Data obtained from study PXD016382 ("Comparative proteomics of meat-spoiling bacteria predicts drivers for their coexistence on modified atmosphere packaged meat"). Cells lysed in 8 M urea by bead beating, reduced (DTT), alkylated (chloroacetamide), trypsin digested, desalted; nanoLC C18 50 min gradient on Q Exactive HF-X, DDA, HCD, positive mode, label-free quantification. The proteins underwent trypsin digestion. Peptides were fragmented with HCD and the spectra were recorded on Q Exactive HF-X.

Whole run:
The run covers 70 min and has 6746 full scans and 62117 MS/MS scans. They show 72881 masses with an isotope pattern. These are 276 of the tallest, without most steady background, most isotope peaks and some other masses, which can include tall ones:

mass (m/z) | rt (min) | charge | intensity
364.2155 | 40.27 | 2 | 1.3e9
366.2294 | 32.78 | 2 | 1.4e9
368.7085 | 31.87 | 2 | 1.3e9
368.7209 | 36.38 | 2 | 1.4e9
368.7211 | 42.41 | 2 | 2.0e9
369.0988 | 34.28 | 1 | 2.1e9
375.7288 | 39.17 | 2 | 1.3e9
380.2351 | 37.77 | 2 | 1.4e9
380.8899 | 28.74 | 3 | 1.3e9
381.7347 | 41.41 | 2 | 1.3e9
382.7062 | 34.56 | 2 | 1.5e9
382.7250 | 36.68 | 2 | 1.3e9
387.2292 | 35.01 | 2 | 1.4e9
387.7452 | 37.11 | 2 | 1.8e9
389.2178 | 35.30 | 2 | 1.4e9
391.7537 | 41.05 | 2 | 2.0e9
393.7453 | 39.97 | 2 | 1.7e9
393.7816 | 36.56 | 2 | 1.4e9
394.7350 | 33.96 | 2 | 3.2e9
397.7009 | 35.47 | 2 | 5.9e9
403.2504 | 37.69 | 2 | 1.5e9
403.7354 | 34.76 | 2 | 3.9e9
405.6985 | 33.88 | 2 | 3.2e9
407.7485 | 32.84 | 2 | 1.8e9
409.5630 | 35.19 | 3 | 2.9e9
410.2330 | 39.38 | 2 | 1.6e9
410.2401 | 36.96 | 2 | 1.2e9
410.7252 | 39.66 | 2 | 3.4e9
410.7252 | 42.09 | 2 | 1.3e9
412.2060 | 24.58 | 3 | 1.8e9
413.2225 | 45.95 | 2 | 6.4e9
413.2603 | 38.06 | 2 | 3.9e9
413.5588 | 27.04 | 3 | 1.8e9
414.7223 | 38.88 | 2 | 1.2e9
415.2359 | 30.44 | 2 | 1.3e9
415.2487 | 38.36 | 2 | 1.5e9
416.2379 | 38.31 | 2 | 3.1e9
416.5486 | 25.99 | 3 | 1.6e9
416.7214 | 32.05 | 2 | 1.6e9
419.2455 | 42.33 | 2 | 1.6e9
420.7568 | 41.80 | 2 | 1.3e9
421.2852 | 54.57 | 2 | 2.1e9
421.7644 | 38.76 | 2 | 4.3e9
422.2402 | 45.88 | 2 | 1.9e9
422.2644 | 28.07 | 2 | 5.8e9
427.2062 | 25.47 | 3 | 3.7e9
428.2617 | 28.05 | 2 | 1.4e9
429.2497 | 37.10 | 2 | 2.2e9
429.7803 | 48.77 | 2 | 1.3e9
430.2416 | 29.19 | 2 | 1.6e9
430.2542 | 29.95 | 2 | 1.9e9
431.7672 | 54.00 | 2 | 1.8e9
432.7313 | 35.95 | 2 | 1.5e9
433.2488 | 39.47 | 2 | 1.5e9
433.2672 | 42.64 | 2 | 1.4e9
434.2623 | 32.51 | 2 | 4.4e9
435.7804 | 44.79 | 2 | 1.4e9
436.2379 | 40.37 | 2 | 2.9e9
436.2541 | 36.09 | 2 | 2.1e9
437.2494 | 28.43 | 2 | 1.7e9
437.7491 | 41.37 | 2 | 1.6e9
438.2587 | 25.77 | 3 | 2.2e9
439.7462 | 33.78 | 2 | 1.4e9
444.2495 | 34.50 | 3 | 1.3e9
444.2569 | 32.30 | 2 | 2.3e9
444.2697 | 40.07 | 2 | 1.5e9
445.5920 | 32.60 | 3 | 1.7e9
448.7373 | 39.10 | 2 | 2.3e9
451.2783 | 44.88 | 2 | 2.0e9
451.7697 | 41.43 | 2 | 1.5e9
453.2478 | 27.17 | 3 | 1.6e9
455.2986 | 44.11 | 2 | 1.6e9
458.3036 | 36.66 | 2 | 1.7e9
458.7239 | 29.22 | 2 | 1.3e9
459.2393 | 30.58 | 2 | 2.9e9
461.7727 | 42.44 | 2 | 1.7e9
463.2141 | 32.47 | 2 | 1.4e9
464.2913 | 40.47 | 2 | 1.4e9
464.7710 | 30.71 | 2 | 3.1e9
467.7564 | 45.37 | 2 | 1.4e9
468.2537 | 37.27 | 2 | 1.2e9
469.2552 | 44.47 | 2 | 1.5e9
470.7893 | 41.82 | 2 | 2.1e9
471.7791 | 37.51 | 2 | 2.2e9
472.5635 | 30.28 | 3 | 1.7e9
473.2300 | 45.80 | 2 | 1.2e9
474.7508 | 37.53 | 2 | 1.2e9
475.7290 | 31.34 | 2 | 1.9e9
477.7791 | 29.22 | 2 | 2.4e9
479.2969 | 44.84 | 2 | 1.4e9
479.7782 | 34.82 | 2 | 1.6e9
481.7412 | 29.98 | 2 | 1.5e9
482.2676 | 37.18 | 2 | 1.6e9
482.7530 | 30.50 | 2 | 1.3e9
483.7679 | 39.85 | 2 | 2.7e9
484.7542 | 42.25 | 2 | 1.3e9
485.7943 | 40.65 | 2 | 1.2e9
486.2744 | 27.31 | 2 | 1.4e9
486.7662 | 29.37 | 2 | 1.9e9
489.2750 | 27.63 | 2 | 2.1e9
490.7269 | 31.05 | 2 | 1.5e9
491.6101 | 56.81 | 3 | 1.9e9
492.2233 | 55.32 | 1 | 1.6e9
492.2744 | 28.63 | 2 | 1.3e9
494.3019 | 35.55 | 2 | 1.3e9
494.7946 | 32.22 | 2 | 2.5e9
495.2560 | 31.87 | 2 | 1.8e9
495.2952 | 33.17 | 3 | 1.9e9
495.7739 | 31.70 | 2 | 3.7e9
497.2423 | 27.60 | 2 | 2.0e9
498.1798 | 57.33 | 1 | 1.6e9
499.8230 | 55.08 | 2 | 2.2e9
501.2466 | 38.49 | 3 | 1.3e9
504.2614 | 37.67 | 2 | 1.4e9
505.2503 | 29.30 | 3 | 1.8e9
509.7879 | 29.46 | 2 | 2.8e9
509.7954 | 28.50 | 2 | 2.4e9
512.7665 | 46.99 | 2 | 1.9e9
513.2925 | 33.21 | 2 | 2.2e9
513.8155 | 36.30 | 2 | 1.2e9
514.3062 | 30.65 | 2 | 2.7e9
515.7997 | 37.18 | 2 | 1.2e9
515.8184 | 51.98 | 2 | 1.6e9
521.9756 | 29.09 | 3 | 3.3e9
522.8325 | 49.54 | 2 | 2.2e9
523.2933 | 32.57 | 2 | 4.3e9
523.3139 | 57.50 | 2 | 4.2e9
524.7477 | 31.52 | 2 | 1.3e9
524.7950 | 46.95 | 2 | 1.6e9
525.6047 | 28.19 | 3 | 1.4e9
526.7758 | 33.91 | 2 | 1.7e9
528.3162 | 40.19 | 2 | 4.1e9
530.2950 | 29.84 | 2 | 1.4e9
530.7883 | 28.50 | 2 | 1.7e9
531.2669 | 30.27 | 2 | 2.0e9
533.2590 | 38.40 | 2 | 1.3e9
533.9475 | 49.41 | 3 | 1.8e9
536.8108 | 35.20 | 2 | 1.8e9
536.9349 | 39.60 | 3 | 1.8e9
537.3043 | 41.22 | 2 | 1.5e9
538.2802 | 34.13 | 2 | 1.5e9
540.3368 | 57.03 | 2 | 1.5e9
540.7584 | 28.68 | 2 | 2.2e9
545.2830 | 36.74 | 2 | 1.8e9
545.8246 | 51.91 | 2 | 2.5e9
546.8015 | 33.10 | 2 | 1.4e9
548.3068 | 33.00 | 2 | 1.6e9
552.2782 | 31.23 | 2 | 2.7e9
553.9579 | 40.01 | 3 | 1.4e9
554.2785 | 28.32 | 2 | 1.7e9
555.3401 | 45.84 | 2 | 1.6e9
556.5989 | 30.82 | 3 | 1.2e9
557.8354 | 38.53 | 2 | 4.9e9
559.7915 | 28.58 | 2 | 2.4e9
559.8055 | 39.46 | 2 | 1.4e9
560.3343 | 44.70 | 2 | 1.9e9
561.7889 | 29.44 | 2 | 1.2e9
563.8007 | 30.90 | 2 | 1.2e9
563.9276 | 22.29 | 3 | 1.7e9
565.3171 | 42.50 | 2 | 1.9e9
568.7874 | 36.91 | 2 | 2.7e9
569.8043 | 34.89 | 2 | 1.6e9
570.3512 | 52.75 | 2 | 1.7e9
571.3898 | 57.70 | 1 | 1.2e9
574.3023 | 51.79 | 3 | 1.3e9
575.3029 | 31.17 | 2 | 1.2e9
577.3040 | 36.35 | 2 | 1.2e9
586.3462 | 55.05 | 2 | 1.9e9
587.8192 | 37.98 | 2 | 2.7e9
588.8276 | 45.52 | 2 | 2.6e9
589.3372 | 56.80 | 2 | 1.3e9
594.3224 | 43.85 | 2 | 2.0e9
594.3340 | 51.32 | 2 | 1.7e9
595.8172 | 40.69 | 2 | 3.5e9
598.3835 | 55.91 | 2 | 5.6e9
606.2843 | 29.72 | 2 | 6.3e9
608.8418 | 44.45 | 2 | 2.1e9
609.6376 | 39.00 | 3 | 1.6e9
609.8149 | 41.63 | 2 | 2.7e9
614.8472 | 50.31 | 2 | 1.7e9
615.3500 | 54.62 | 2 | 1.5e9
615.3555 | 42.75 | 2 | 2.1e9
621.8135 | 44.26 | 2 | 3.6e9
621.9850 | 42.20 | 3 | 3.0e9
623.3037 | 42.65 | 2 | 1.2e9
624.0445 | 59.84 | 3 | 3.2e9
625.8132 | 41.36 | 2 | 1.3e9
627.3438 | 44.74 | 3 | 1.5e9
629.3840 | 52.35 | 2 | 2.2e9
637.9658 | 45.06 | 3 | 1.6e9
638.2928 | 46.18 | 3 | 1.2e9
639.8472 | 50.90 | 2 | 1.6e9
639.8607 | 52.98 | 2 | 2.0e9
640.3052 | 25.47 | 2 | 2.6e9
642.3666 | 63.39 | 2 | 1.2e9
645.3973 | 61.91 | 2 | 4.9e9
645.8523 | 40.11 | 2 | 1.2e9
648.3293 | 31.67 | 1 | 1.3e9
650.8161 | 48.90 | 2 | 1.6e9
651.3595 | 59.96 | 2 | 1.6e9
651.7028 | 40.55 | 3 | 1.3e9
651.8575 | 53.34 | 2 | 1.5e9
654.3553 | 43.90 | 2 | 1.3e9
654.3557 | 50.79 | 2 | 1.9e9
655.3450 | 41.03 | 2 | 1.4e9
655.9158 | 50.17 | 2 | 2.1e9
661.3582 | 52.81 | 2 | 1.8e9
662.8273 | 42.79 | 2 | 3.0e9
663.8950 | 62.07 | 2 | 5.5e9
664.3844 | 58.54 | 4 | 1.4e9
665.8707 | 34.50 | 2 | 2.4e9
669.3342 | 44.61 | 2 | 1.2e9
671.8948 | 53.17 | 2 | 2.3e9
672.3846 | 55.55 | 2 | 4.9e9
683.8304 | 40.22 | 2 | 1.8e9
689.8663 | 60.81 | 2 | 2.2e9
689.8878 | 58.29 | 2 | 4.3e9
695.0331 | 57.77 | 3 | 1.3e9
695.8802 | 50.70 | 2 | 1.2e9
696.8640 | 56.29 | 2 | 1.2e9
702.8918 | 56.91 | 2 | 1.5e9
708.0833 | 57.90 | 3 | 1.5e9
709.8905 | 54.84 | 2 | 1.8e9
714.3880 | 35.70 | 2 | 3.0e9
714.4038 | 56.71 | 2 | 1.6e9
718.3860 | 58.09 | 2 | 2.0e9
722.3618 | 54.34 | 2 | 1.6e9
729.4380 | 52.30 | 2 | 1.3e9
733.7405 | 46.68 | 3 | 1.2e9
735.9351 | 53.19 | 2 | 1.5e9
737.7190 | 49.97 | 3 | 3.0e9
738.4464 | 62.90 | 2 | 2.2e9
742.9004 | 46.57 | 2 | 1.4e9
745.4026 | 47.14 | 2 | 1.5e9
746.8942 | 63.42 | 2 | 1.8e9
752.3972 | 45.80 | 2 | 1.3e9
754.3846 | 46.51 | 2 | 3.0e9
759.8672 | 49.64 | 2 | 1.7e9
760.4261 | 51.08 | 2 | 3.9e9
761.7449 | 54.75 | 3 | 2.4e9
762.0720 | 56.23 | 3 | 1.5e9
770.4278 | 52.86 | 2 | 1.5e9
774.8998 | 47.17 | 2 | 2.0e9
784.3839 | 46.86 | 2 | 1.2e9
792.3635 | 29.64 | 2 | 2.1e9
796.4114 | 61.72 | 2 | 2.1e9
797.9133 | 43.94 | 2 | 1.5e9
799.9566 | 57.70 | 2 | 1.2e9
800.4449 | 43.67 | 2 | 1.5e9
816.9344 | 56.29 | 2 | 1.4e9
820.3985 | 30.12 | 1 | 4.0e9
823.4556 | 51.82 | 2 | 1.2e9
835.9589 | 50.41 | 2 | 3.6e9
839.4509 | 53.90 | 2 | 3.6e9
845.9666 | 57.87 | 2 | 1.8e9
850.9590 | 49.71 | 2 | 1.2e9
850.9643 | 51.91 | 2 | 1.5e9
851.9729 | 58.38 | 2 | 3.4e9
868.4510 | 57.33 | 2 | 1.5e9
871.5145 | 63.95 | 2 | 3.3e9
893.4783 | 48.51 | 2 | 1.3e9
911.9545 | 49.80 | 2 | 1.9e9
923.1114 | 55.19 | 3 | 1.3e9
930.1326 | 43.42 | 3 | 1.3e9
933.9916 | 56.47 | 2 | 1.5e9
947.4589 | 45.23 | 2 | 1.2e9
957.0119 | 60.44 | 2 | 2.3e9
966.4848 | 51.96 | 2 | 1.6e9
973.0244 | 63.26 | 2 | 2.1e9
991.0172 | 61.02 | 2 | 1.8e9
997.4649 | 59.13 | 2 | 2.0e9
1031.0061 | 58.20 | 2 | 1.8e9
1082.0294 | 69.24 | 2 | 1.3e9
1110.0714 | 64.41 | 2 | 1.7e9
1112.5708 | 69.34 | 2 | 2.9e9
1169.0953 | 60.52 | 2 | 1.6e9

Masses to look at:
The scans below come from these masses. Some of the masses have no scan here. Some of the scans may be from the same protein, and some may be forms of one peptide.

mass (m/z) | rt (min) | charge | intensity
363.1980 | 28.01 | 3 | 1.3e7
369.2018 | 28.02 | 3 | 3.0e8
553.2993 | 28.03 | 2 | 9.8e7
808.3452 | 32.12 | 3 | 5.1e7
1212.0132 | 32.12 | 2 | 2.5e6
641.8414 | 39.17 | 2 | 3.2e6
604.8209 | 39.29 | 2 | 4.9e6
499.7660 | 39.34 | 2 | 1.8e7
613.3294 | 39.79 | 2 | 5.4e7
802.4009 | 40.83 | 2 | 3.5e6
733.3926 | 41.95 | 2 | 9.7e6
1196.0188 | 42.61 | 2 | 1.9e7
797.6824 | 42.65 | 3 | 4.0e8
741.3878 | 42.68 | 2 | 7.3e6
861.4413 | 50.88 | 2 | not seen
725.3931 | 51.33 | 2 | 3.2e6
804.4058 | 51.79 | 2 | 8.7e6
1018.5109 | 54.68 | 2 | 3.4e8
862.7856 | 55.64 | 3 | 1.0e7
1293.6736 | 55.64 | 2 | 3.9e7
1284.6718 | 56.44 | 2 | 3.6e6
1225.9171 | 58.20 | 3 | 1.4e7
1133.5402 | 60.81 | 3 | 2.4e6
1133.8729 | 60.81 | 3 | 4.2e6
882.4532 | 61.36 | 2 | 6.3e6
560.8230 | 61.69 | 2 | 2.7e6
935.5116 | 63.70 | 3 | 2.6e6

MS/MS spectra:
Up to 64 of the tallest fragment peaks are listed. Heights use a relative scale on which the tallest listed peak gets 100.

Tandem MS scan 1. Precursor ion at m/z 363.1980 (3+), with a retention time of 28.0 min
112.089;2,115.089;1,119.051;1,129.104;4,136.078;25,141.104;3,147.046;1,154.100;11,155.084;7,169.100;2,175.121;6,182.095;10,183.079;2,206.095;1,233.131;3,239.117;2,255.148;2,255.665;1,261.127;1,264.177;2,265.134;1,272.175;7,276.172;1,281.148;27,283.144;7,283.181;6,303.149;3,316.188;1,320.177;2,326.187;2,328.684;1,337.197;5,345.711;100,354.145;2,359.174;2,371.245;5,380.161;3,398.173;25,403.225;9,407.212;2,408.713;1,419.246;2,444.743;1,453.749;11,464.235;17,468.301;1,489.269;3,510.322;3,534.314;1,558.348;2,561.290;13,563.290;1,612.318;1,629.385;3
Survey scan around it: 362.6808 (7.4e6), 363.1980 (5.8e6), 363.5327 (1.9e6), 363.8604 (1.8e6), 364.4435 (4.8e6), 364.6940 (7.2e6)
Matches: not identified

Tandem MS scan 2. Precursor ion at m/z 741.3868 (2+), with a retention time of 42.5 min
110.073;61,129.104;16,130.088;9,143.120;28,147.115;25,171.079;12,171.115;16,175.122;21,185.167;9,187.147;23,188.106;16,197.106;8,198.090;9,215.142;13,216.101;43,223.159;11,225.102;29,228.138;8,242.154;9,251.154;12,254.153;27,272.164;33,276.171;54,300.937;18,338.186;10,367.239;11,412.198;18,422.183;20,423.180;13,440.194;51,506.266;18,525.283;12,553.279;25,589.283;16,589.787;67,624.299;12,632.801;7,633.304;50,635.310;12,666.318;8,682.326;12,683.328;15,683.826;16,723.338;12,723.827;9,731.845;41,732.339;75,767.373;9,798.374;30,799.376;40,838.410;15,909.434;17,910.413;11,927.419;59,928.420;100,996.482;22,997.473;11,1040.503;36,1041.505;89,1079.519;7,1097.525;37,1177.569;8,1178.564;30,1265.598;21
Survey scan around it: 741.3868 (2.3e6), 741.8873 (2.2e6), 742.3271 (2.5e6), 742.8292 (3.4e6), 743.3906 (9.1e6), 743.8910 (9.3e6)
Matches:
1. GITITSAATTAEW[Dioxidation]K (85%)
Source protein: Elongation factor G (fusA, A0A2R7ZU98)
Annotated peaks: y1 147.12, y5 666.32, y6 767.37, y7 838.41, y8 909.43, y9 996.48, y10 1097.53, b2 171.12, b3 272.16, y1-18 129.10, y1-17 130.09, y10-18 1079.52, b3-18 254.15, b4-18 367.24, a2 143.12

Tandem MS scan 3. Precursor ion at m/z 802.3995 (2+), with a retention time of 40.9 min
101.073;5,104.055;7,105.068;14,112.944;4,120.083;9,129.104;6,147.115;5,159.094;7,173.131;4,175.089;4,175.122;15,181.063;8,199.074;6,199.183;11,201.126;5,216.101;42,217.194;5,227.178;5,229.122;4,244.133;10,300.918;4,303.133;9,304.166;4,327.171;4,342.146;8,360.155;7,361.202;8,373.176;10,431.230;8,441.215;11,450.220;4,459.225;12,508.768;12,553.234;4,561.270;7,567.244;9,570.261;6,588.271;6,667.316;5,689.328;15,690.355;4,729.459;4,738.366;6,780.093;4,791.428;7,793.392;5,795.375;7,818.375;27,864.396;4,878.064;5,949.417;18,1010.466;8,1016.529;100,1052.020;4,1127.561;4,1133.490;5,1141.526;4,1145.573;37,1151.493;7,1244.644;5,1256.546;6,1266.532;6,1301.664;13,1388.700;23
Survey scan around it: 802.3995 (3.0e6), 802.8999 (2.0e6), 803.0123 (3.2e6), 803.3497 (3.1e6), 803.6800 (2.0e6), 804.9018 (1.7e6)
Matches:
1. SQSGVEPQTETVWR (99%)
Source protein: Elongation factor G (fusA, A0A2R7ZU98)
Annotated peaks: y1 175.12, y2 361.20, y8 1016.53, y8^2 508.77, y9 1145.57, y10 1244.64, y11 1301.66, y12 1388.70, b2 216.10, b3 303.13, b4 360.16, b5 459.23, b6 588.27, y9-18 1127.56, b2-17 199.07, b4-18 342.15, b5-18 441.22, b6-18 570.26, b7-18 667.32, b8-18 795.38, a5 431.23, prec-18^2 793.39, int. TV-28 173.13, int. TV 201.13, int. VE 229.12, int. SGV 244.13, int. PQT 327.17, int. SGVE 373.18, imm(Q) 101.07, imm(W) 159.09

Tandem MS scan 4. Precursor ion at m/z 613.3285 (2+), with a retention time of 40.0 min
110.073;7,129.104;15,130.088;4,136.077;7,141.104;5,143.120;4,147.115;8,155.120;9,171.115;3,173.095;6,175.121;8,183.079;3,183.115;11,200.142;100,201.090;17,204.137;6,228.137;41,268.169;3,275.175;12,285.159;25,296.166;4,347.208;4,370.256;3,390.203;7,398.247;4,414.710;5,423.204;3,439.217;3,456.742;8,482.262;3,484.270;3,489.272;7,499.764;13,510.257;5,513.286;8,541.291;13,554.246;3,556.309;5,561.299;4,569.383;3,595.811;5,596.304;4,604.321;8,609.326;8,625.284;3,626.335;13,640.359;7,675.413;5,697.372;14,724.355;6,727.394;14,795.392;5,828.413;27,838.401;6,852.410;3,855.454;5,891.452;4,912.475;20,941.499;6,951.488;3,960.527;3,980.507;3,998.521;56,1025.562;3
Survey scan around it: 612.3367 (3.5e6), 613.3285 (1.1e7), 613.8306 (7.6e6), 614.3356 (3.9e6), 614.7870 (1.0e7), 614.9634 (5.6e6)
Matches:
1. NIGIMAHVDAGK (99%)
Source protein: Elongation factor G (fusA, A0A2R7ZU98)
Annotated peaks: y1 147.12, y2 204.14, y3 275.18, y4 390.20, y5 489.27, y6 626.34, y7 697.37, y8 828.41, y8^2 414.71, y9 941.50, y10 998.52, y10^2 499.76, y11^2 556.31, b2 228.14, b3 285.16, b4 398.25, b9 951.49, y1-18 129.10, y1-17 130.09, y10-18 980.51, a2 200.14, prec-18^2 604.32, int. IG-28 143.12, int. IG 171.12, int. AHVD 423.20, int. MAHV 439.22, imm(H) 110.07

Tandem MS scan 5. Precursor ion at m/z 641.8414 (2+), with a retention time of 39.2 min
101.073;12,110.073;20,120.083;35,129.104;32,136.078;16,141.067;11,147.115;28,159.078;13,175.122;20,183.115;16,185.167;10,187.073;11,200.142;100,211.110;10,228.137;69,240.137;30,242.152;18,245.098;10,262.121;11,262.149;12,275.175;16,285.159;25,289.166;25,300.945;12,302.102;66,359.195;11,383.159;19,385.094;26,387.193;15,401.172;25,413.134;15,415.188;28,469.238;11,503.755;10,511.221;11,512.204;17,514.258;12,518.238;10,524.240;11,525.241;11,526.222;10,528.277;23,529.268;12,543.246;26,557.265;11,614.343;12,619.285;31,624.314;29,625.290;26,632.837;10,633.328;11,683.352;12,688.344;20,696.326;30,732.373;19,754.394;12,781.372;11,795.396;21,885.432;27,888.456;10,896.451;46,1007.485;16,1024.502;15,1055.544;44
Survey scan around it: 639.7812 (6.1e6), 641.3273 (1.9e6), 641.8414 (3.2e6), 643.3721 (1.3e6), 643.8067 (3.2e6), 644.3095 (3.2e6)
Against scan 4, the neutral mass is about 57.03 Da heavier. The peaks in common include that scan's b2, b3, y1 and y3. Shifted by that mass, divided by the ion's charge: scan 4's y6 to 683.35, y7 to 754.39, y8 to 885.43, y10 to 1055.54, y10^2 to 528.28.
Matches:
1. NIGIMAH[Carbamidomethyl]VDAGK (65%)
2. NIGIMAHVD[Carbamidomethyl]AGK (5%)
Source protein: Elongation factor G (fusA, A0A2R7ZU98), if the peptide is right
Annotated peaks for the leading candidate: y1 147.12, y3 275.18, y6 683.35, y7 754.39, y8 885.43, y10 1055.54, y10^2 528.28, b2 228.14, b3 285.16, y1-18 129.10, b2-17 211.11, a2 200.14, prec-18^2 632.84, prec-17^2 633.33, imm(H) 110.07

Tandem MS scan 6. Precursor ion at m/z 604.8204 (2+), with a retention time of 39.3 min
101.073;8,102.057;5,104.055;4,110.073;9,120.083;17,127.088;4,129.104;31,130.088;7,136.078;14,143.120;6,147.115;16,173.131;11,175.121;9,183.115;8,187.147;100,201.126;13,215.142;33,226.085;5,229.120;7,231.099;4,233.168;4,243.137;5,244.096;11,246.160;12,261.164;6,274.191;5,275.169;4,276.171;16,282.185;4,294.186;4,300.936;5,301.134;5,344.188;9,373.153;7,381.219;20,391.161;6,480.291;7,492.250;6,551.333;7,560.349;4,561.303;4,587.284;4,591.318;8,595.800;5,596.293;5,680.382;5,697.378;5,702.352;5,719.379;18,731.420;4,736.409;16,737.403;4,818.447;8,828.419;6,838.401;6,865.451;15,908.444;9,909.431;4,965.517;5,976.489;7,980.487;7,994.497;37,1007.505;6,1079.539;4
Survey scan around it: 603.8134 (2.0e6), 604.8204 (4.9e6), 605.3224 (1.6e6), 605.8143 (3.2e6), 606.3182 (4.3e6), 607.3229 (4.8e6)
Matches:
1. DQKTQNISFK (55%)
Annotated peaks: y1 147.12, y2 294.19, y3 381.22, y6 736.41, b2 244.10, y1-18 129.10, y1-17 130.09, y5-17 591.32, y6-17 719.38, b2-18 226.09, imm(Q) 101.07, imm(F) 120.08

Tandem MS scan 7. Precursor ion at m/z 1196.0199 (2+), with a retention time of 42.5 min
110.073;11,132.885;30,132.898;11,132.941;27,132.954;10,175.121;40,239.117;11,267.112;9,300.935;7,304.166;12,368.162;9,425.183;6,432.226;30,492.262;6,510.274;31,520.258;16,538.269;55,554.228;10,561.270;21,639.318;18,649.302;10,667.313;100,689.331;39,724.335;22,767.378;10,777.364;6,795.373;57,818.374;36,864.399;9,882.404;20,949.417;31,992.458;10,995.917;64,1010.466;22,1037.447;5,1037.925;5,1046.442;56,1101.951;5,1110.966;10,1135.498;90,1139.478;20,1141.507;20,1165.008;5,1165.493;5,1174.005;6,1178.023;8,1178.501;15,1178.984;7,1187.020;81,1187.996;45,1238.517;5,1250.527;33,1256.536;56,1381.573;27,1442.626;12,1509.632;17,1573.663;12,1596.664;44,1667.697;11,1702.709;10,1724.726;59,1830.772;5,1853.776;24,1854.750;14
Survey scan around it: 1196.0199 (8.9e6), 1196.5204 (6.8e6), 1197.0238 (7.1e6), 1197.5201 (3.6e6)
Matches:
1. IGETHEGASQMDWMEQEQER (99%)
Source protein: Elongation factor G (fusA, A0A2R7ZU98)
Annotated peaks: y1 175.12, y2 304.17, y3 432.23, y4 561.27, y5 689.33, y6 818.37, y7 949.42, y8 1135.50, y9 1250.53, y10 1381.57, y11 1509.63, y12 1596.66, y13 1667.70, y14 1724.73, y15 1853.78, y16^2 995.92, y17^2 1046.44, y18^2 1110.97, y19^2 1139.48, b5 538.27, b6 667.31, b7 724.34, b8 795.37, b9 882.40, b10 1010.47, b11 1141.51, b12 1256.54, b13 1442.63, b14 1573.66, b15 1702.71, b16 1830.77, y17-17^2 1037.93, y18-18^2 1101.95, b5-18 520.26, b6-18 649.30, b8-18 777.36, b9-18 864.40, b10-18 992.46, b12-18 1238.52, a5 510.27, a6 639.32, a8 767.38, prec-18^2 1187.02, int. TH 239.12, int. HE 267.11, int. ETH 368.16, int. GETH 425.18, imm(H) 110.07

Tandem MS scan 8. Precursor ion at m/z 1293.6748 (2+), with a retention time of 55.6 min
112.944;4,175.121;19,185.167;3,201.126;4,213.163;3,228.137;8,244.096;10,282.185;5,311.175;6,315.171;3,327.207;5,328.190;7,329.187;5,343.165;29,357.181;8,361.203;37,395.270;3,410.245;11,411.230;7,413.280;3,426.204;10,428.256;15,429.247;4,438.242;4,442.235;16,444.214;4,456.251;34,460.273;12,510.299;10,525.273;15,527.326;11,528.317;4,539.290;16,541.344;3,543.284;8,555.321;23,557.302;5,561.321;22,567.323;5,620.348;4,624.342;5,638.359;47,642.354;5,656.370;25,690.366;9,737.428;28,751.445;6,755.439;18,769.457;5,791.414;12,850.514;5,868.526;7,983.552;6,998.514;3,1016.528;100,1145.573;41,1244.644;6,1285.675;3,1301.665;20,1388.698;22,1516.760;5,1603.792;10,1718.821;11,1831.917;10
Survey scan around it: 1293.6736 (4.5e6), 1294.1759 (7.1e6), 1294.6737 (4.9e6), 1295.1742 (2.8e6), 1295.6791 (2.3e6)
Against scan 3, this peptide measures about 982.55 Da heavier. The peaks in common include that scan's y1, y2, y8, y9, y10, y11 and y12. Shifted by that mass: scan 3's b3 to 1285.68 (b13 here).
Matches:
1. VLDGAVTVLDSQSGVEPQTETVWR (99%)
Source protein: Elongation factor G (fusA, A0A2R7ZU98)
Annotated peaks: y1 175.12, y2 361.20, y3 460.27, y4 561.32, y5 690.37, y6 791.41, y8 1016.53, y9 1145.57, y10 1244.64, y11 1301.67, y12 1388.70, y13 1516.76, y14 1603.79, y15 1718.82, y16 1831.92, b2 213.16, b3 328.19, b5 456.25, b6 555.32, b7 656.37, b8 755.44, b9 868.53, b10 983.55, b13 1285.68, y8-18 998.51, b5-18 438.24, b7-18 638.36, b8-18 737.43, b9-18 850.51, a2 185.17, a5 428.26, a6 527.33, int. VT 201.13, int. GAV 228.14, int. DGA 244.10, int. GAVT 329.19, int. DGAV 343.17, int. LDGA 357.18, int. VTVL 413.28, int. LDSQ 444.21

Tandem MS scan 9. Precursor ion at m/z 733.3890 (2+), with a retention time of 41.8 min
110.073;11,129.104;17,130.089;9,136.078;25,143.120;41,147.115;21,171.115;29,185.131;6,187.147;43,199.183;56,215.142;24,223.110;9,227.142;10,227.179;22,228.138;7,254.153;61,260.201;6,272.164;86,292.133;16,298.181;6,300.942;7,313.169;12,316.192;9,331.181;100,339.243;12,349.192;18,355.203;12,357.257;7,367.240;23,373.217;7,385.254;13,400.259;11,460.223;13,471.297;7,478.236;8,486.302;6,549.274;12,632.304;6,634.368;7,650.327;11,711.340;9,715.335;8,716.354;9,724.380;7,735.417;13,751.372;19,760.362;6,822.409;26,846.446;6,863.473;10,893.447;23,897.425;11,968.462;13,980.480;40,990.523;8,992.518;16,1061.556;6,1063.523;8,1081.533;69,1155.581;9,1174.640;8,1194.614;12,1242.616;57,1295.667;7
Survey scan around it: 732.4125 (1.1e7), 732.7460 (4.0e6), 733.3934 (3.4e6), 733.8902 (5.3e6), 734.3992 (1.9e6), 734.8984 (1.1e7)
Compared with scan 2, the neutral mass is about 16.00 Da lighter. Shared peaks include scan 2's b2, b3 and y1. Shifted by that mass: scan 2's y5 to 650.33, y6 to 751.37, y7 to 822.41, y8 to 893.45, y9 to 980.48.
Matches:
1. GITITSAATTAEW[Oxidation]K (90%)
Source protein: Elongation factor G (fusA, A0A2R7ZU98)
Annotated peaks: y1 147.12, y2 349.19, y3 478.24, y4 549.27, y5 650.33, y6 751.37, y7 822.41, y8 893.45, y9 980.48, y10 1081.53, y11 1194.61, y12 1295.67, b2 171.12, b3 272.16, b4 385.25, b5 486.30, y1-18 129.10, y1-17 130.09, y2-18 331.18, y3-18 460.22, y10-18 1063.52, b3-18 254.15, b4-18 367.24, a2 143.12, a4 357.26, prec-18^2 724.38, int. IT-28 187.15, int. IT 215.14, int. TIT-18 298.18, int. TIT 316.19

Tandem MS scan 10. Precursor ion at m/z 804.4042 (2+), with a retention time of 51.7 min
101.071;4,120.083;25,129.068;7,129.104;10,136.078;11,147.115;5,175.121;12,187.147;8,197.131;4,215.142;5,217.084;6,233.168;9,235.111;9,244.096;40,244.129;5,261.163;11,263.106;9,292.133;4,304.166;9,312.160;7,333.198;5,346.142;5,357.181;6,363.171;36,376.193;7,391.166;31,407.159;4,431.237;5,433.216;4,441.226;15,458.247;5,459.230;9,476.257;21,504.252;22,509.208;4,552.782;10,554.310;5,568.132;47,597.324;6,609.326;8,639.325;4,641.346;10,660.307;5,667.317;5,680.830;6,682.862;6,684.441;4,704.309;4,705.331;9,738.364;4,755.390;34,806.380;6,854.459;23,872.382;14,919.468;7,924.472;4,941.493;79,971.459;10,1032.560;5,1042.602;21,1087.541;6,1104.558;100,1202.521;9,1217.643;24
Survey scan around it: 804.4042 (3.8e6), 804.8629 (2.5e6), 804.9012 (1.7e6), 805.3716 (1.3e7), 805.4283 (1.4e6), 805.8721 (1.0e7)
Matches:
1. GADFLYSVNSLHER (99%)
Source protein: Elongation factor G (fusA, A0A2R7ZU98)
Annotated peaks: y1 175.12, y2 304.17, y3 441.23, y4 554.31, y5 641.35, y6 755.39, y7 854.46, y8 941.49, y9 1104.56, y9^2 552.78, y10 1217.64, y10^2 609.33, y11^2 682.86, b2 129.07, b3 244.10, b4 391.17, b5 504.25, b6 667.32, y6-17 738.36, y8-17 924.47, y9-17 1087.54, a2 101.07, a4 363.17, a5 476.26, a6 639.33, int. FL-28 233.17, int. DF-28 235.11, int. FL 261.16, int. DF 263.11, int. DFL 376.19, imm(F) 120.08, imm(Y) 136.08

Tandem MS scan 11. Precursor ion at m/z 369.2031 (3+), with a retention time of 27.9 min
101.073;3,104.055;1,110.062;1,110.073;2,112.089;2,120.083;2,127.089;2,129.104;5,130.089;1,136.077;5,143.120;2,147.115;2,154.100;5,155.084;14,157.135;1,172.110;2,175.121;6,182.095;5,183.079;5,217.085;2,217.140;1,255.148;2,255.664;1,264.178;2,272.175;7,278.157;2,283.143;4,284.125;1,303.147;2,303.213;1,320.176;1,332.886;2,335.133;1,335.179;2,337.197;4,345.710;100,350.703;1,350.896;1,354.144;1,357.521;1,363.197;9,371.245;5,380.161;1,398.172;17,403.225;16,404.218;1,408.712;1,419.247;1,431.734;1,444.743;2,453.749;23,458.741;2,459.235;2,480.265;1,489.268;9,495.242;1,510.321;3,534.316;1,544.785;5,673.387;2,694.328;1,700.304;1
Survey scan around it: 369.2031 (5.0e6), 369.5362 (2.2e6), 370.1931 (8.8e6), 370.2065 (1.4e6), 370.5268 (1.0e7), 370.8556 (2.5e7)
Matches:
1. QATDYRVPR (99%)
Source protein: Elongation factor G (fusA, A0A2R7ZU98)
Annotated peaks: y1 175.12, y2 272.18, y3 371.25, y4^2 264.18, y5^2 345.71, y6^2 403.23, y7^2 453.75, y8^2 489.27, y2-17 255.15, y4-17 510.32, y4-17^2 255.66, y5-17 673.39, y5-17^2 337.20, y7-18^2 444.74, y8-18^2 480.27, b2-18 182.10, b2-17 183.08, b3-18 283.14, b3-17 284.13, b4-18 398.17, b7-18^2 408.71, a1 101.07, a2 172.11, prec-18^3 363.20, int. TD 217.09, int. YR 320.18, int. YRV 419.25, imm(R-17) 112.09, imm(Y) 136.08

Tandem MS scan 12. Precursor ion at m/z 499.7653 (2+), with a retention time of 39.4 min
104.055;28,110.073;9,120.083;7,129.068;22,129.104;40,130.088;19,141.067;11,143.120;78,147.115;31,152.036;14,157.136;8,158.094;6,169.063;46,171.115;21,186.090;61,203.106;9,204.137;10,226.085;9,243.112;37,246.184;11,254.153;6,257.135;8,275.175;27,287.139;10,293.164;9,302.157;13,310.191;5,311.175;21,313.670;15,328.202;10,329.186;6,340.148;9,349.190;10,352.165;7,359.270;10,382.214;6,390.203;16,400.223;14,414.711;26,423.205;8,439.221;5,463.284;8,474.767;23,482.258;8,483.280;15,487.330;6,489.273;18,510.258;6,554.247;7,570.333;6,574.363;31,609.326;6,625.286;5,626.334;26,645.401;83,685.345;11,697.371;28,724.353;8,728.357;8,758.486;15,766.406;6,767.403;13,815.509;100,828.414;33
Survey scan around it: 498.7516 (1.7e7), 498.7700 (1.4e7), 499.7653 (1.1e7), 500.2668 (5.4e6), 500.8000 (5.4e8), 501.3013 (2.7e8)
Compared with scan 4, the neutral mass is about 227.13 Da lighter. Recurring here: that scan's y2, y3, y4, y5, y6, y7, y8 and y8^2. Moved by the same mass: that scan's b4 to 171.12 (b2 here), b9 to 724.35 (b7 here).
Matches:
1. GIMAHVDAGK (99%)
Source protein: Elongation factor G (fusA, A0A2R7ZU98)
Annotated peaks: y1 147.12, y2 204.14, y3 275.18, y4 390.20, y5 489.27, y6 626.33, y6^2 313.67, y7 697.37, y7^2 349.19, y8 828.41, y8^2 414.71, b2 171.12, b3 302.16, b5 510.26, b6 609.33, b7 724.35, y1-18 129.10, y1-17 130.09, a2 143.12, a5 482.26, int. MAH 340.15, int. HVD 352.17, int. AHVD 423.21, int. MAHV 439.22, imm(M) 104.06, imm(H) 110.07

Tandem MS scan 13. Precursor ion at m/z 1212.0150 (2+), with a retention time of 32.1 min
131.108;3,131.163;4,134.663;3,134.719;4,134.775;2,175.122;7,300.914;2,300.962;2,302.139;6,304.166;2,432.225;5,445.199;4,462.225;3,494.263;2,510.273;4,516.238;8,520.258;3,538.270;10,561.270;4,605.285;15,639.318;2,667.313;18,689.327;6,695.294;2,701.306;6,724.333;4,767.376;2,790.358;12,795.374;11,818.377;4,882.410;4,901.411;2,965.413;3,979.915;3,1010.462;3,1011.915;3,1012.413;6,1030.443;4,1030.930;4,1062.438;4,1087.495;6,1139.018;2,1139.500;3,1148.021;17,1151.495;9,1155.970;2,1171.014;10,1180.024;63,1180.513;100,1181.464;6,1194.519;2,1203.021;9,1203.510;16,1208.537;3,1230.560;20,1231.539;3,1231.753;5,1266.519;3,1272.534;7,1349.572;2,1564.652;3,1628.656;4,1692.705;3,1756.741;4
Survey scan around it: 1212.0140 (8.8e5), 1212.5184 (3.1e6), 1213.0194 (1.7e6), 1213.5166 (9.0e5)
Compared with scan 7, the neutral mass is about 31.99 Da heavier. The peaks in common include scan 7's b9, b10, y1, y2, y3, y4, y5 and y6. Moved by the same mass, divided by the ion's charge: that scan's y12 to 1628.66, y16^2 to 1011.92, y17^2 to 1062.44.
Matches:
1. IGETHEGASQM[Oxidation]DWM[Oxidation]EQEQER (99%)
Source protein: Elongation factor G (fusA, A0A2R7ZU98)
Annotated peaks: y1 175.12, y2 304.17, y3 432.23, y4 561.27, y5 689.33, y6 818.38, y7 965.41, y8 1151.50, y9 1266.52, y12 1628.66, y16^2 1011.92, y17^2 1062.44, b5 538.27, b6 667.31, b7 724.33, b8 795.37, b9 882.41, b10 1010.46, b12 1272.53, y7-64 901.41, y8-64 1087.50, y12-64 1564.65, y14-64 1692.71, y16-64^2 979.92, y17-64^2 1030.44, b5-18 520.26, b11-18 1139.50, b12-64 1208.54, a5 510.27, a6 639.32, a8 767.38, prec-17^2 1203.51, y16^2 iso1 1012.41

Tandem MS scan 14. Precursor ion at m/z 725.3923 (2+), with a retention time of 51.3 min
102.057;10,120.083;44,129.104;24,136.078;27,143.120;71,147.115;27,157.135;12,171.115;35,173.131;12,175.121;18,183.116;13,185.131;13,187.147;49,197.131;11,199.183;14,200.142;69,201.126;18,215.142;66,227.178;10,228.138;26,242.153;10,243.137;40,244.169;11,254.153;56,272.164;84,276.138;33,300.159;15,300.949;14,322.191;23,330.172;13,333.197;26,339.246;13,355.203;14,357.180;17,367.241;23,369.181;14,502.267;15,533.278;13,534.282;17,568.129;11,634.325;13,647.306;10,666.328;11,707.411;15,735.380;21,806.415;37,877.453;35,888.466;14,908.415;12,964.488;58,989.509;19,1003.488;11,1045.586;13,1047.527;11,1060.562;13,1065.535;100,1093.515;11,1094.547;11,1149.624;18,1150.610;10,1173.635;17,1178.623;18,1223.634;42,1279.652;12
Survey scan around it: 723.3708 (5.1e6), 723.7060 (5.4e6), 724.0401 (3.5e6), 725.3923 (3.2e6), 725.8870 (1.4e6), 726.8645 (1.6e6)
Relative to scan 9, the neutral mass is about 15.99 Da lighter. Shared peaks include scan 9's b2, b3 and y1. Shifted by that mass: scan 9's y2 to 333.20, y4 to 533.28, y5 to 634.33, y6 to 735.38, y7 to 806.42.
Matches:
1. GITITSAATTAEWK (99%)
Source protein: Elongation factor G (fusA, A0A2R7ZU98)
Annotated peaks: y1 147.12, y2 333.20, y4 533.28, y5 634.33, y6 735.38, y7 806.42, y8 877.45, y9 964.49, y10 1065.54, y11 1178.62, b2 171.12, b3 272.16, y1-18 129.10, y10-18 1047.53, b3-18 254.15, b4-18 367.24, a2 143.12, a3 244.17, int. IT-28 187.15, int. IT-18 197.13, int. IT 215.14, imm(E) 102.06

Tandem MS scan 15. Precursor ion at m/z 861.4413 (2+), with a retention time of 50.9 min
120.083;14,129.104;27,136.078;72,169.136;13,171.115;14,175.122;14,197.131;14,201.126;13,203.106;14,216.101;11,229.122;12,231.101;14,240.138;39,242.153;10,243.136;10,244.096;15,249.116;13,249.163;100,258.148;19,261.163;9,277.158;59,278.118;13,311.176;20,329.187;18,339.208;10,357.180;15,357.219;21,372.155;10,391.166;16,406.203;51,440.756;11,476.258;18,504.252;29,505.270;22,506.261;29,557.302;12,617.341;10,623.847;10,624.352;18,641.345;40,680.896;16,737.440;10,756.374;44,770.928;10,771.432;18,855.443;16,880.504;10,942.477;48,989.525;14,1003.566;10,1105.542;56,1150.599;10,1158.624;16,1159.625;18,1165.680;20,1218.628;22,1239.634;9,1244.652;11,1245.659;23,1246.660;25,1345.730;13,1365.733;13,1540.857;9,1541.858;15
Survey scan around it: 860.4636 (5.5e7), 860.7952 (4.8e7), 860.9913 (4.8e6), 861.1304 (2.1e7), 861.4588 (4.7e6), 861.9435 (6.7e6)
Compared with scan 10, this peptide measures about 114.07 Da heavier. Recurring here: scan 10's y1 and y5. Moved by the same mass: that scan's y9 to 1218.63 (y10 here).
Matches:
1. IGADFLYSVN[Deamidated]SLHER (99%)
Source protein: Elongation factor G (fusA, A0A2R7ZU98)
Annotated peaks: y1 175.12, y5 641.35, y6 756.37, y7 855.44, y8 942.48, y9 1105.54, y10 1218.63, b2 171.12, b3 242.15, b4 357.18, b5 504.25, b6 617.34, a4 329.19, a5 476.26, int. GAD 244.10, int. GADF 391.17, imm(F) 120.08, imm(Y) 136.08

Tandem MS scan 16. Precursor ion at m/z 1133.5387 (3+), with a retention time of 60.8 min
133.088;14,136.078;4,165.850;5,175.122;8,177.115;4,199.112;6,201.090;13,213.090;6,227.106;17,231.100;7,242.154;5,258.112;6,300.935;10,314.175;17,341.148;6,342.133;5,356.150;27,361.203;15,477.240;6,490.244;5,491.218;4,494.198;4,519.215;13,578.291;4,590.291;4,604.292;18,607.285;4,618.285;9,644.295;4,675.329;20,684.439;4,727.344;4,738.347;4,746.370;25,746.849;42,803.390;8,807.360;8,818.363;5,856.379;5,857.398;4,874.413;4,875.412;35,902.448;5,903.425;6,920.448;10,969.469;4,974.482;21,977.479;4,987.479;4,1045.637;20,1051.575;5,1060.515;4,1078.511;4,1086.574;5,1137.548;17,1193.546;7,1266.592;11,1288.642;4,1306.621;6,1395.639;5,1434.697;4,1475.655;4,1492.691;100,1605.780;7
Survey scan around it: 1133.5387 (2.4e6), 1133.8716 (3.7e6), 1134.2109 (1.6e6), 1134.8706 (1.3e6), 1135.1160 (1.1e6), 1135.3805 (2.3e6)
Matches:
1. AEIYTNDLGTDIQETEIPEEYVEAANEWR (99%)
Source protein: Elongation factor G (fusA, A0A2R7ZU98)
Annotated peaks: y1 175.12, y2 361.20, y3 490.24, y4 604.29, y5 675.33, y6 746.37, y7 875.41, y8 974.48, y9 1137.55, y10 1266.59, y11 1395.64, y12 1492.69, y12^2 746.85, y13 1605.78, y13^2 803.39, b2 201.09, b3 314.18, b4 477.24, b5 578.29, b7 807.36, b8 920.45, b9 977.48, b10 1078.51, b11 1193.55, b12 1306.62, b13 1434.70, y7-18 857.40, y12-17 1475.66, b8-17 903.43, b10-18 1060.52, int. PE-28 199.11, int. ET-18 213.09, int. PE 227.11, int. ET 231.10, int. IQ 242.15, int. QE 258.11, int. PEE 356.15, int. YTND 494.20, int. PEEY 519.22, int. PEEYV 618.29, imm(Y) 136.08

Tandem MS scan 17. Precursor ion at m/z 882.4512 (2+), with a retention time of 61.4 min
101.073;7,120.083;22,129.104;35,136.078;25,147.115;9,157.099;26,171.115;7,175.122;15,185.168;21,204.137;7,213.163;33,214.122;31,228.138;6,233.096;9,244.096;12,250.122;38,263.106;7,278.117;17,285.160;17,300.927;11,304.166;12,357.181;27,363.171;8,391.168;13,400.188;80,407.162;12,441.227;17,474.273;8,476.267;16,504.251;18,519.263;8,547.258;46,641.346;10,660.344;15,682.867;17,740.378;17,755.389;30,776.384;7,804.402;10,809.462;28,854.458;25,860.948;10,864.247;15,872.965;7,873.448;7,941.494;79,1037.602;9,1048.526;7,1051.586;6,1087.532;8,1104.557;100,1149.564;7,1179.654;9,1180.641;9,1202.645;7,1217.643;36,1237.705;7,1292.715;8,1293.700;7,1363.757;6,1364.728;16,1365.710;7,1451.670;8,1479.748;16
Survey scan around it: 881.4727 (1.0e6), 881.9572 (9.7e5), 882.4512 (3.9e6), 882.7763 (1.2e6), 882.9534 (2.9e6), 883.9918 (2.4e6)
Relative to scan 10, the neutral mass is about 156.09 Da heavier. Recurring here: scan 10's y3, y5, y6, y7, y8, y9, y10 and y11^2. Moved by the same mass: that scan's b2 to 285.16 (b3 here), b3 to 400.19 (b4 here), b4 to 547.26 (b5 here), b5 to 660.34 (b6 here).
Matches:
1. [Carbamyl]-IGADFLYSVNSLHER (90%)
Source protein: Elongation factor G (fusA, A0A2R7ZU98)
Annotated peaks: y1 175.12, y2 304.17, y3 441.23, y5 641.35, y6 755.39, y7 854.46, y8 941.49, y9 1104.56, y10 1217.64, y11^2 682.87, y12 1479.75, y12^2 740.38, y14^2 804.40, b1 157.10, b2 214.12, b3 285.16, b4 400.19, b5 547.26, b6 660.34, y9-17 1087.53, a1 129.10, a5 519.26, prec-18^2 873.45, int. GAD 244.10, int. DF 263.11, int. GADF 391.17, imm(F) 120.08, imm(Y) 136.08

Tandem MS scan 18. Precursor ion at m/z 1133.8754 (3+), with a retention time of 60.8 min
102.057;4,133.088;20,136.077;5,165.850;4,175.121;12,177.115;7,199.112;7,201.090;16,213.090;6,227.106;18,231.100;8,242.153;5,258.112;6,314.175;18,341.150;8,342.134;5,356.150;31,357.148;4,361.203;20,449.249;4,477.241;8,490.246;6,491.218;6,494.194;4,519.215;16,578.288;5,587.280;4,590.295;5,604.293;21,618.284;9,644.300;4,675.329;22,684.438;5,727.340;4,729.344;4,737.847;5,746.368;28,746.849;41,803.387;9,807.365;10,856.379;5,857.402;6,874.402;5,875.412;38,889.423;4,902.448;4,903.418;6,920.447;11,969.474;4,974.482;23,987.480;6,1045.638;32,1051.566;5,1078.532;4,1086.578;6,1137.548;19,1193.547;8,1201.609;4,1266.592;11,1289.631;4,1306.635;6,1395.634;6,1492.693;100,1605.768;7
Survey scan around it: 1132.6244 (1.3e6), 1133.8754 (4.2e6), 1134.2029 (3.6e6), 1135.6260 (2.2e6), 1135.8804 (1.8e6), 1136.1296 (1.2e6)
Matches:
1. AEIYTNDLGTDIQETEIPEEYVEAANEWR at M+1 (98%)
Source protein: Elongation factor G (fusA, A0A2R7ZU98)
Annotated peaks: y1 175.12, y2 361.20, y3 490.25, y4 604.29, y5 675.33, y6 746.37, y7 875.41, y8 974.48, y9 1137.55, y10 1266.59, y11 1395.63, y12 1492.69, y12^2 746.85, y13 1605.77, y13^2 803.39, b2 201.09, b3 314.18, b4 477.24, b5 578.29, b7 807.37, b8 920.45, b11 1193.55, b12 1306.64, y6-17 729.34, y7-18 857.40, y12-18^2 737.85, b8-17 903.42, a4 449.25, int. PE-28 199.11, int. ET-18 213.09, int. PE 227.11, int. ET 231.10, int. IQ 242.15, int. QE 258.11, int. PEE 356.15, int. YTND 494.19, int. PEEY 519.22, int. PEEYV 618.28, imm(E) 102.06, imm(Y) 136.08

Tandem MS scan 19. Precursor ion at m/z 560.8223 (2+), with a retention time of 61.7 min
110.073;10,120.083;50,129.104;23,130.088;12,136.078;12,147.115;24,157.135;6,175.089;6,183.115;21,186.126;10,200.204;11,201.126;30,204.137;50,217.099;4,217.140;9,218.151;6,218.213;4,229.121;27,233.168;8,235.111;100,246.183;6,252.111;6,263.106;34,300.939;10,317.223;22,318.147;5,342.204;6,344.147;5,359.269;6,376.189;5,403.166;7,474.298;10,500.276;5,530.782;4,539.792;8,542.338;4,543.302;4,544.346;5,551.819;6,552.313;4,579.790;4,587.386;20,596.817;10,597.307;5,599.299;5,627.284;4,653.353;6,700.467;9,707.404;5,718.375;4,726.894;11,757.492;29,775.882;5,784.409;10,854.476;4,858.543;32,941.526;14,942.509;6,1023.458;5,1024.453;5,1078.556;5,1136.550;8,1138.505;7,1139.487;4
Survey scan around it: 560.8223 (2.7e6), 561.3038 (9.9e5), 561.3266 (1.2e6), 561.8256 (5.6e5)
Matches:
1. DFTGIIDLVK (99%)
Source protein: Elongation factor G (fusA, A0A2R7ZU98)
Annotated peaks: y1 147.12, y2 246.18, y3 359.27, y4 474.30, y5 587.39, y6 700.47, y7 757.49, y8 858.54, b2 263.11, y1-18 129.10, y1-17 130.09, b4-18 403.17, a2 235.11, prec-18^2 551.82, prec-17^2 552.31, int. ID-28 201.13, int. ID 229.12, imm(F) 120.08

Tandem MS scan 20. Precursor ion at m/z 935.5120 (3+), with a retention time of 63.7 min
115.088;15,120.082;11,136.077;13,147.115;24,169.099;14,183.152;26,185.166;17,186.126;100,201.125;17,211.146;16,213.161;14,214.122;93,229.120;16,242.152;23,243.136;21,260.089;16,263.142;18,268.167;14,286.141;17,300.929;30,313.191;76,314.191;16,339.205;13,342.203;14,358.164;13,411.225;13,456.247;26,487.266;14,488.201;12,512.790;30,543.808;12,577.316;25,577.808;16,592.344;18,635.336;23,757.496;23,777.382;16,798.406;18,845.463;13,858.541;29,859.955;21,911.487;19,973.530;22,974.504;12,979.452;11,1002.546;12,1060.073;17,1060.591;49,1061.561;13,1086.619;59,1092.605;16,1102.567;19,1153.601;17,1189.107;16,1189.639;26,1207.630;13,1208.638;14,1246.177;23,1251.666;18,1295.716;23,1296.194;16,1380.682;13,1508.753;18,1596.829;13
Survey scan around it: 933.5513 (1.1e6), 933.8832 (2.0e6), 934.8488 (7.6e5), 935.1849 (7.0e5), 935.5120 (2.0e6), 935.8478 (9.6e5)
Matches: unidentified

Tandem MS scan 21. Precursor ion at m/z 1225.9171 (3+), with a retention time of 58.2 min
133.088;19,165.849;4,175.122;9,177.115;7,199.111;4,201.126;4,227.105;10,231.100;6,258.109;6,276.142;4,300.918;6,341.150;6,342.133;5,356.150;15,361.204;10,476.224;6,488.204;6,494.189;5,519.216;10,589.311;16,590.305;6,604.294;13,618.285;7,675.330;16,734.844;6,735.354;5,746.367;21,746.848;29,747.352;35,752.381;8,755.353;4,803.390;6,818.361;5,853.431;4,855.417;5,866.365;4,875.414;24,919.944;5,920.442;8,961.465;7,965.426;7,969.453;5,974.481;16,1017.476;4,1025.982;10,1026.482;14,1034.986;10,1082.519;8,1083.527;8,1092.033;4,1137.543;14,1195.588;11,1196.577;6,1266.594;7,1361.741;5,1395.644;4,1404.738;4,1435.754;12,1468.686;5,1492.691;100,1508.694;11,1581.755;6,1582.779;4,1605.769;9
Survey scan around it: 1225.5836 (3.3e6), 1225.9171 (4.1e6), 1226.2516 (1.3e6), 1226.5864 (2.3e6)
Matches:
1. M[Oxidation]KAEIYTNDLGTDIQETEIPEEYVEAANEWR at M+2 (99%)
Source protein: Elongation factor G (fusA, A0A2R7ZU98)
Annotated peaks: y1 175.12, y2 361.20, y4 604.29, y5 675.33, y6 746.37, y7 875.41, y8 974.48, y9 1137.54, y10 1266.59, y11 1395.64, y12 1492.69, y12^2 746.85, y13 1605.77, y13^2 803.39, b2 276.14, b4 476.22, b5 589.31, b6 752.38, b7 853.43, b10 1195.59, b13 1468.69, b13^2 734.84, b14 1581.76, b15^2 855.42, b16^2 919.94, b18^2 1034.99, b6-17 735.35, b11-17^2 618.29, b17-18^2 961.47, b18-18^2 1025.98, b18-17^2 1026.48, b19-18^2 1082.52, int. PE-28 199.11, int. PE 227.11, int. ET 231.10, int. PEE 356.15, int. QETE 488.20, int. PEEY 519.22, y12^2 iso1 747.35, b16^2 iso1 920.44

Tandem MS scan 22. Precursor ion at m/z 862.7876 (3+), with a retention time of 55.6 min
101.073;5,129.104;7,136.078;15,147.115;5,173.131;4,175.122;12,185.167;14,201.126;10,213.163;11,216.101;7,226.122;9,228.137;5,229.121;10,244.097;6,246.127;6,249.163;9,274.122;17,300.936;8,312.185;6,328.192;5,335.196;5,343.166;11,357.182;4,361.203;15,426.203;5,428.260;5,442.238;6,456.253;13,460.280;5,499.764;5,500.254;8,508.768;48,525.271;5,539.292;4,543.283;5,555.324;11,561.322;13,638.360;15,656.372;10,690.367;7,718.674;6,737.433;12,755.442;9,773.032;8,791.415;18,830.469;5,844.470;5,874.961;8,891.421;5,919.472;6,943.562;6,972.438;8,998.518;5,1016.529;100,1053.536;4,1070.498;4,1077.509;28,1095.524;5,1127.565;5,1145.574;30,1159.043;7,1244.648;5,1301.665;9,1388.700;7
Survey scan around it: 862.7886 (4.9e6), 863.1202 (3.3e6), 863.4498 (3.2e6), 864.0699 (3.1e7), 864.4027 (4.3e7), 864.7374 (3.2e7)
The same neutral mass as scan 8, in a different charge state and at about the same time. Shared peaks include scan 8's y4, y5, y6, y8, y9, y10, y11 and y12.
Matches:
1. VLDGAVTVLDSQSGVEPQTETVWR (99%)
Source protein: Elongation factor G (fusA, A0A2R7ZU98)
Annotated peaks: y1 175.12, y2 361.20, y4 561.32, y5 690.37, y6 791.42, y7 919.47, y8 1016.53, y8^2 508.77, y9 1145.57, y10 1244.65, y11 1301.67, y12 1388.70, b2 213.16, b3 328.19, b5 456.25, b6 555.32, b7 656.37, b8 755.44, y8-18 998.52, y8-18^2 499.76, y8-17^2 500.25, y9-18 1127.57, b7-18 638.36, b8-18 737.43, a2 185.17, int. VT-28 173.13, int. VT 201.13, int. SQ 216.10, int. PQ 226.12, int. GAV 228.14, int. LD 229.12, int. DGA 244.10, int. DGAV 343.17, int. LDGA 357.18, imm(Q) 101.07

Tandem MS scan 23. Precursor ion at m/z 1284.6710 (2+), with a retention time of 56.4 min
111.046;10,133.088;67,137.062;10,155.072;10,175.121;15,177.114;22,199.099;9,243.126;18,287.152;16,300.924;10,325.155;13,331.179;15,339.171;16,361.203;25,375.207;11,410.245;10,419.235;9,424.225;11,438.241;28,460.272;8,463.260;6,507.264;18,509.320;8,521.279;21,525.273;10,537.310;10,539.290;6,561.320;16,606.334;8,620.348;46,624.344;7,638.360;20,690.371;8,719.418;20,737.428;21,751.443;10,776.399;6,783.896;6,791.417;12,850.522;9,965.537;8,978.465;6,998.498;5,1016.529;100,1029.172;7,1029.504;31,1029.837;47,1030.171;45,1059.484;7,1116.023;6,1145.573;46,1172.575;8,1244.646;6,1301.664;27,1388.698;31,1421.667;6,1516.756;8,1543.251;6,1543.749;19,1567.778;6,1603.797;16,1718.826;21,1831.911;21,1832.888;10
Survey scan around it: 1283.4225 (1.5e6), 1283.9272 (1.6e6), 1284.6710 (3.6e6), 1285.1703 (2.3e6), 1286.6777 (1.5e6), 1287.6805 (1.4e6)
Against scan 8, this peptide measures about 18.01 Da lighter. The peaks in common include scan 8's y9, y10, y11, y12, y13, y14, y15 and y16. Shifted by that mass: that scan's b5 to 438.24, b6 to 537.31, b7 to 638.36, b8 to 737.43, b9 to 850.52.
Matches:
1. VLD[Dehydrated]GAVTVLDSQSGVEPQTETVWR (80%)
Source protein: Elongation factor G (fusA, A0A2R7ZU98), if the peptide is right
Annotated peaks: y1 175.12, y2 361.20, y3 460.27, y4 561.32, y5 690.37, y6 791.42, y8 1016.53, y9 1145.57, y10 1244.65, y11 1301.66, y12 1388.70, y13 1516.76, y14 1603.80, y15 1718.83, y16 1831.91, b5 438.24, b6 537.31, b7 638.36, b8 737.43, b9 850.52, b10 965.54, b7-18 620.35, b8-18 719.42, a5 410.25, int. D[Dehydrated]GAV 325.16, int. LD[Dehydrated]GA 339.17

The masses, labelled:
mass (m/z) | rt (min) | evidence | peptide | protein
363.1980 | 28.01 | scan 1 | no label | -
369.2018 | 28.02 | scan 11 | QATDYRVPR | fusA
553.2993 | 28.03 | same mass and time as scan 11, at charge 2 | QATDYRVPR | fusA
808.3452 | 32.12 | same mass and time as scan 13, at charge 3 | IGETHEGASQM[Oxidation]DWM[Oxidation]EQEQER | fusA
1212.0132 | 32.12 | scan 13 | IGETHEGASQM[Oxidation]DWM[Oxidation]EQEQER | fusA
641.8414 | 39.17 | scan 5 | NIGIMAH[Carbamidomethyl]VDAGK (uncertain) | fusA, if the peptide is right
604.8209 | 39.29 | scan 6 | DQKTQNISFK (uncertain) | -
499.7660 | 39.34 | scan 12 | GIMAHVDAGK | fusA
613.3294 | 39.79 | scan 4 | NIGIMAHVDAGK | fusA
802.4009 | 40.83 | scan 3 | SQSGVEPQTETVWR | fusA
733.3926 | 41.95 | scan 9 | GITITSAATTAEW[Oxidation]K | fusA
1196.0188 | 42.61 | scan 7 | IGETHEGASQMDWMEQEQER | fusA
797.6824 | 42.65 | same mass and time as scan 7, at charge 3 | IGETHEGASQMDWMEQEQER | fusA
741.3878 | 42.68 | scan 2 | GITITSAATTAEW[Dioxidation]K | fusA
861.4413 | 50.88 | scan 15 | IGADFLYSVN[Deamidated]SLHER | fusA
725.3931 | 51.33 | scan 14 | GITITSAATTAEWK | fusA
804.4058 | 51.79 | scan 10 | GADFLYSVNSLHER | fusA
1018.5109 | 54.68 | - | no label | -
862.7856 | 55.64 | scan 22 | VLDGAVTVLDSQSGVEPQTETVWR | fusA
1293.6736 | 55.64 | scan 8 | VLDGAVTVLDSQSGVEPQTETVWR | fusA
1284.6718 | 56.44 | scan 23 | VLD[Dehydrated]GAVTVLDSQSGVEPQTETVWR (uncertain) | fusA, if the peptide is right
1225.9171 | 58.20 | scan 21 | M[Oxidation]KAEIYTNDLGTDIQETEIPEEYVEAANEWR at M+2 | fusA
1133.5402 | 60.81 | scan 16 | AEIYTNDLGTDIQETEIPEEYVEAANEWR | fusA
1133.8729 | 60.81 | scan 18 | AEIYTNDLGTDIQETEIPEEYVEAANEWR at M+1 | fusA
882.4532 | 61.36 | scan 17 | [Carbamyl]-IGADFLYSVNSLHER | fusA
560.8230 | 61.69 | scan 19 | DFTGIIDLVK | fusA
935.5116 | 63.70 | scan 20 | no label | -

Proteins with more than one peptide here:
- Scans 2, 3, 4, 7, 8, 9, 10, 11, 12, 13, 14, 15, 16, 17, 18, 19, 21 and 22: 12 peptides of Elongation factor G (fusA, A0A2R7ZU98). These scans cover residues 13-24, 41-74, 99-131, 141-155 and 172-212 of its 693 residues. Scans 5 and 23 may belong here too.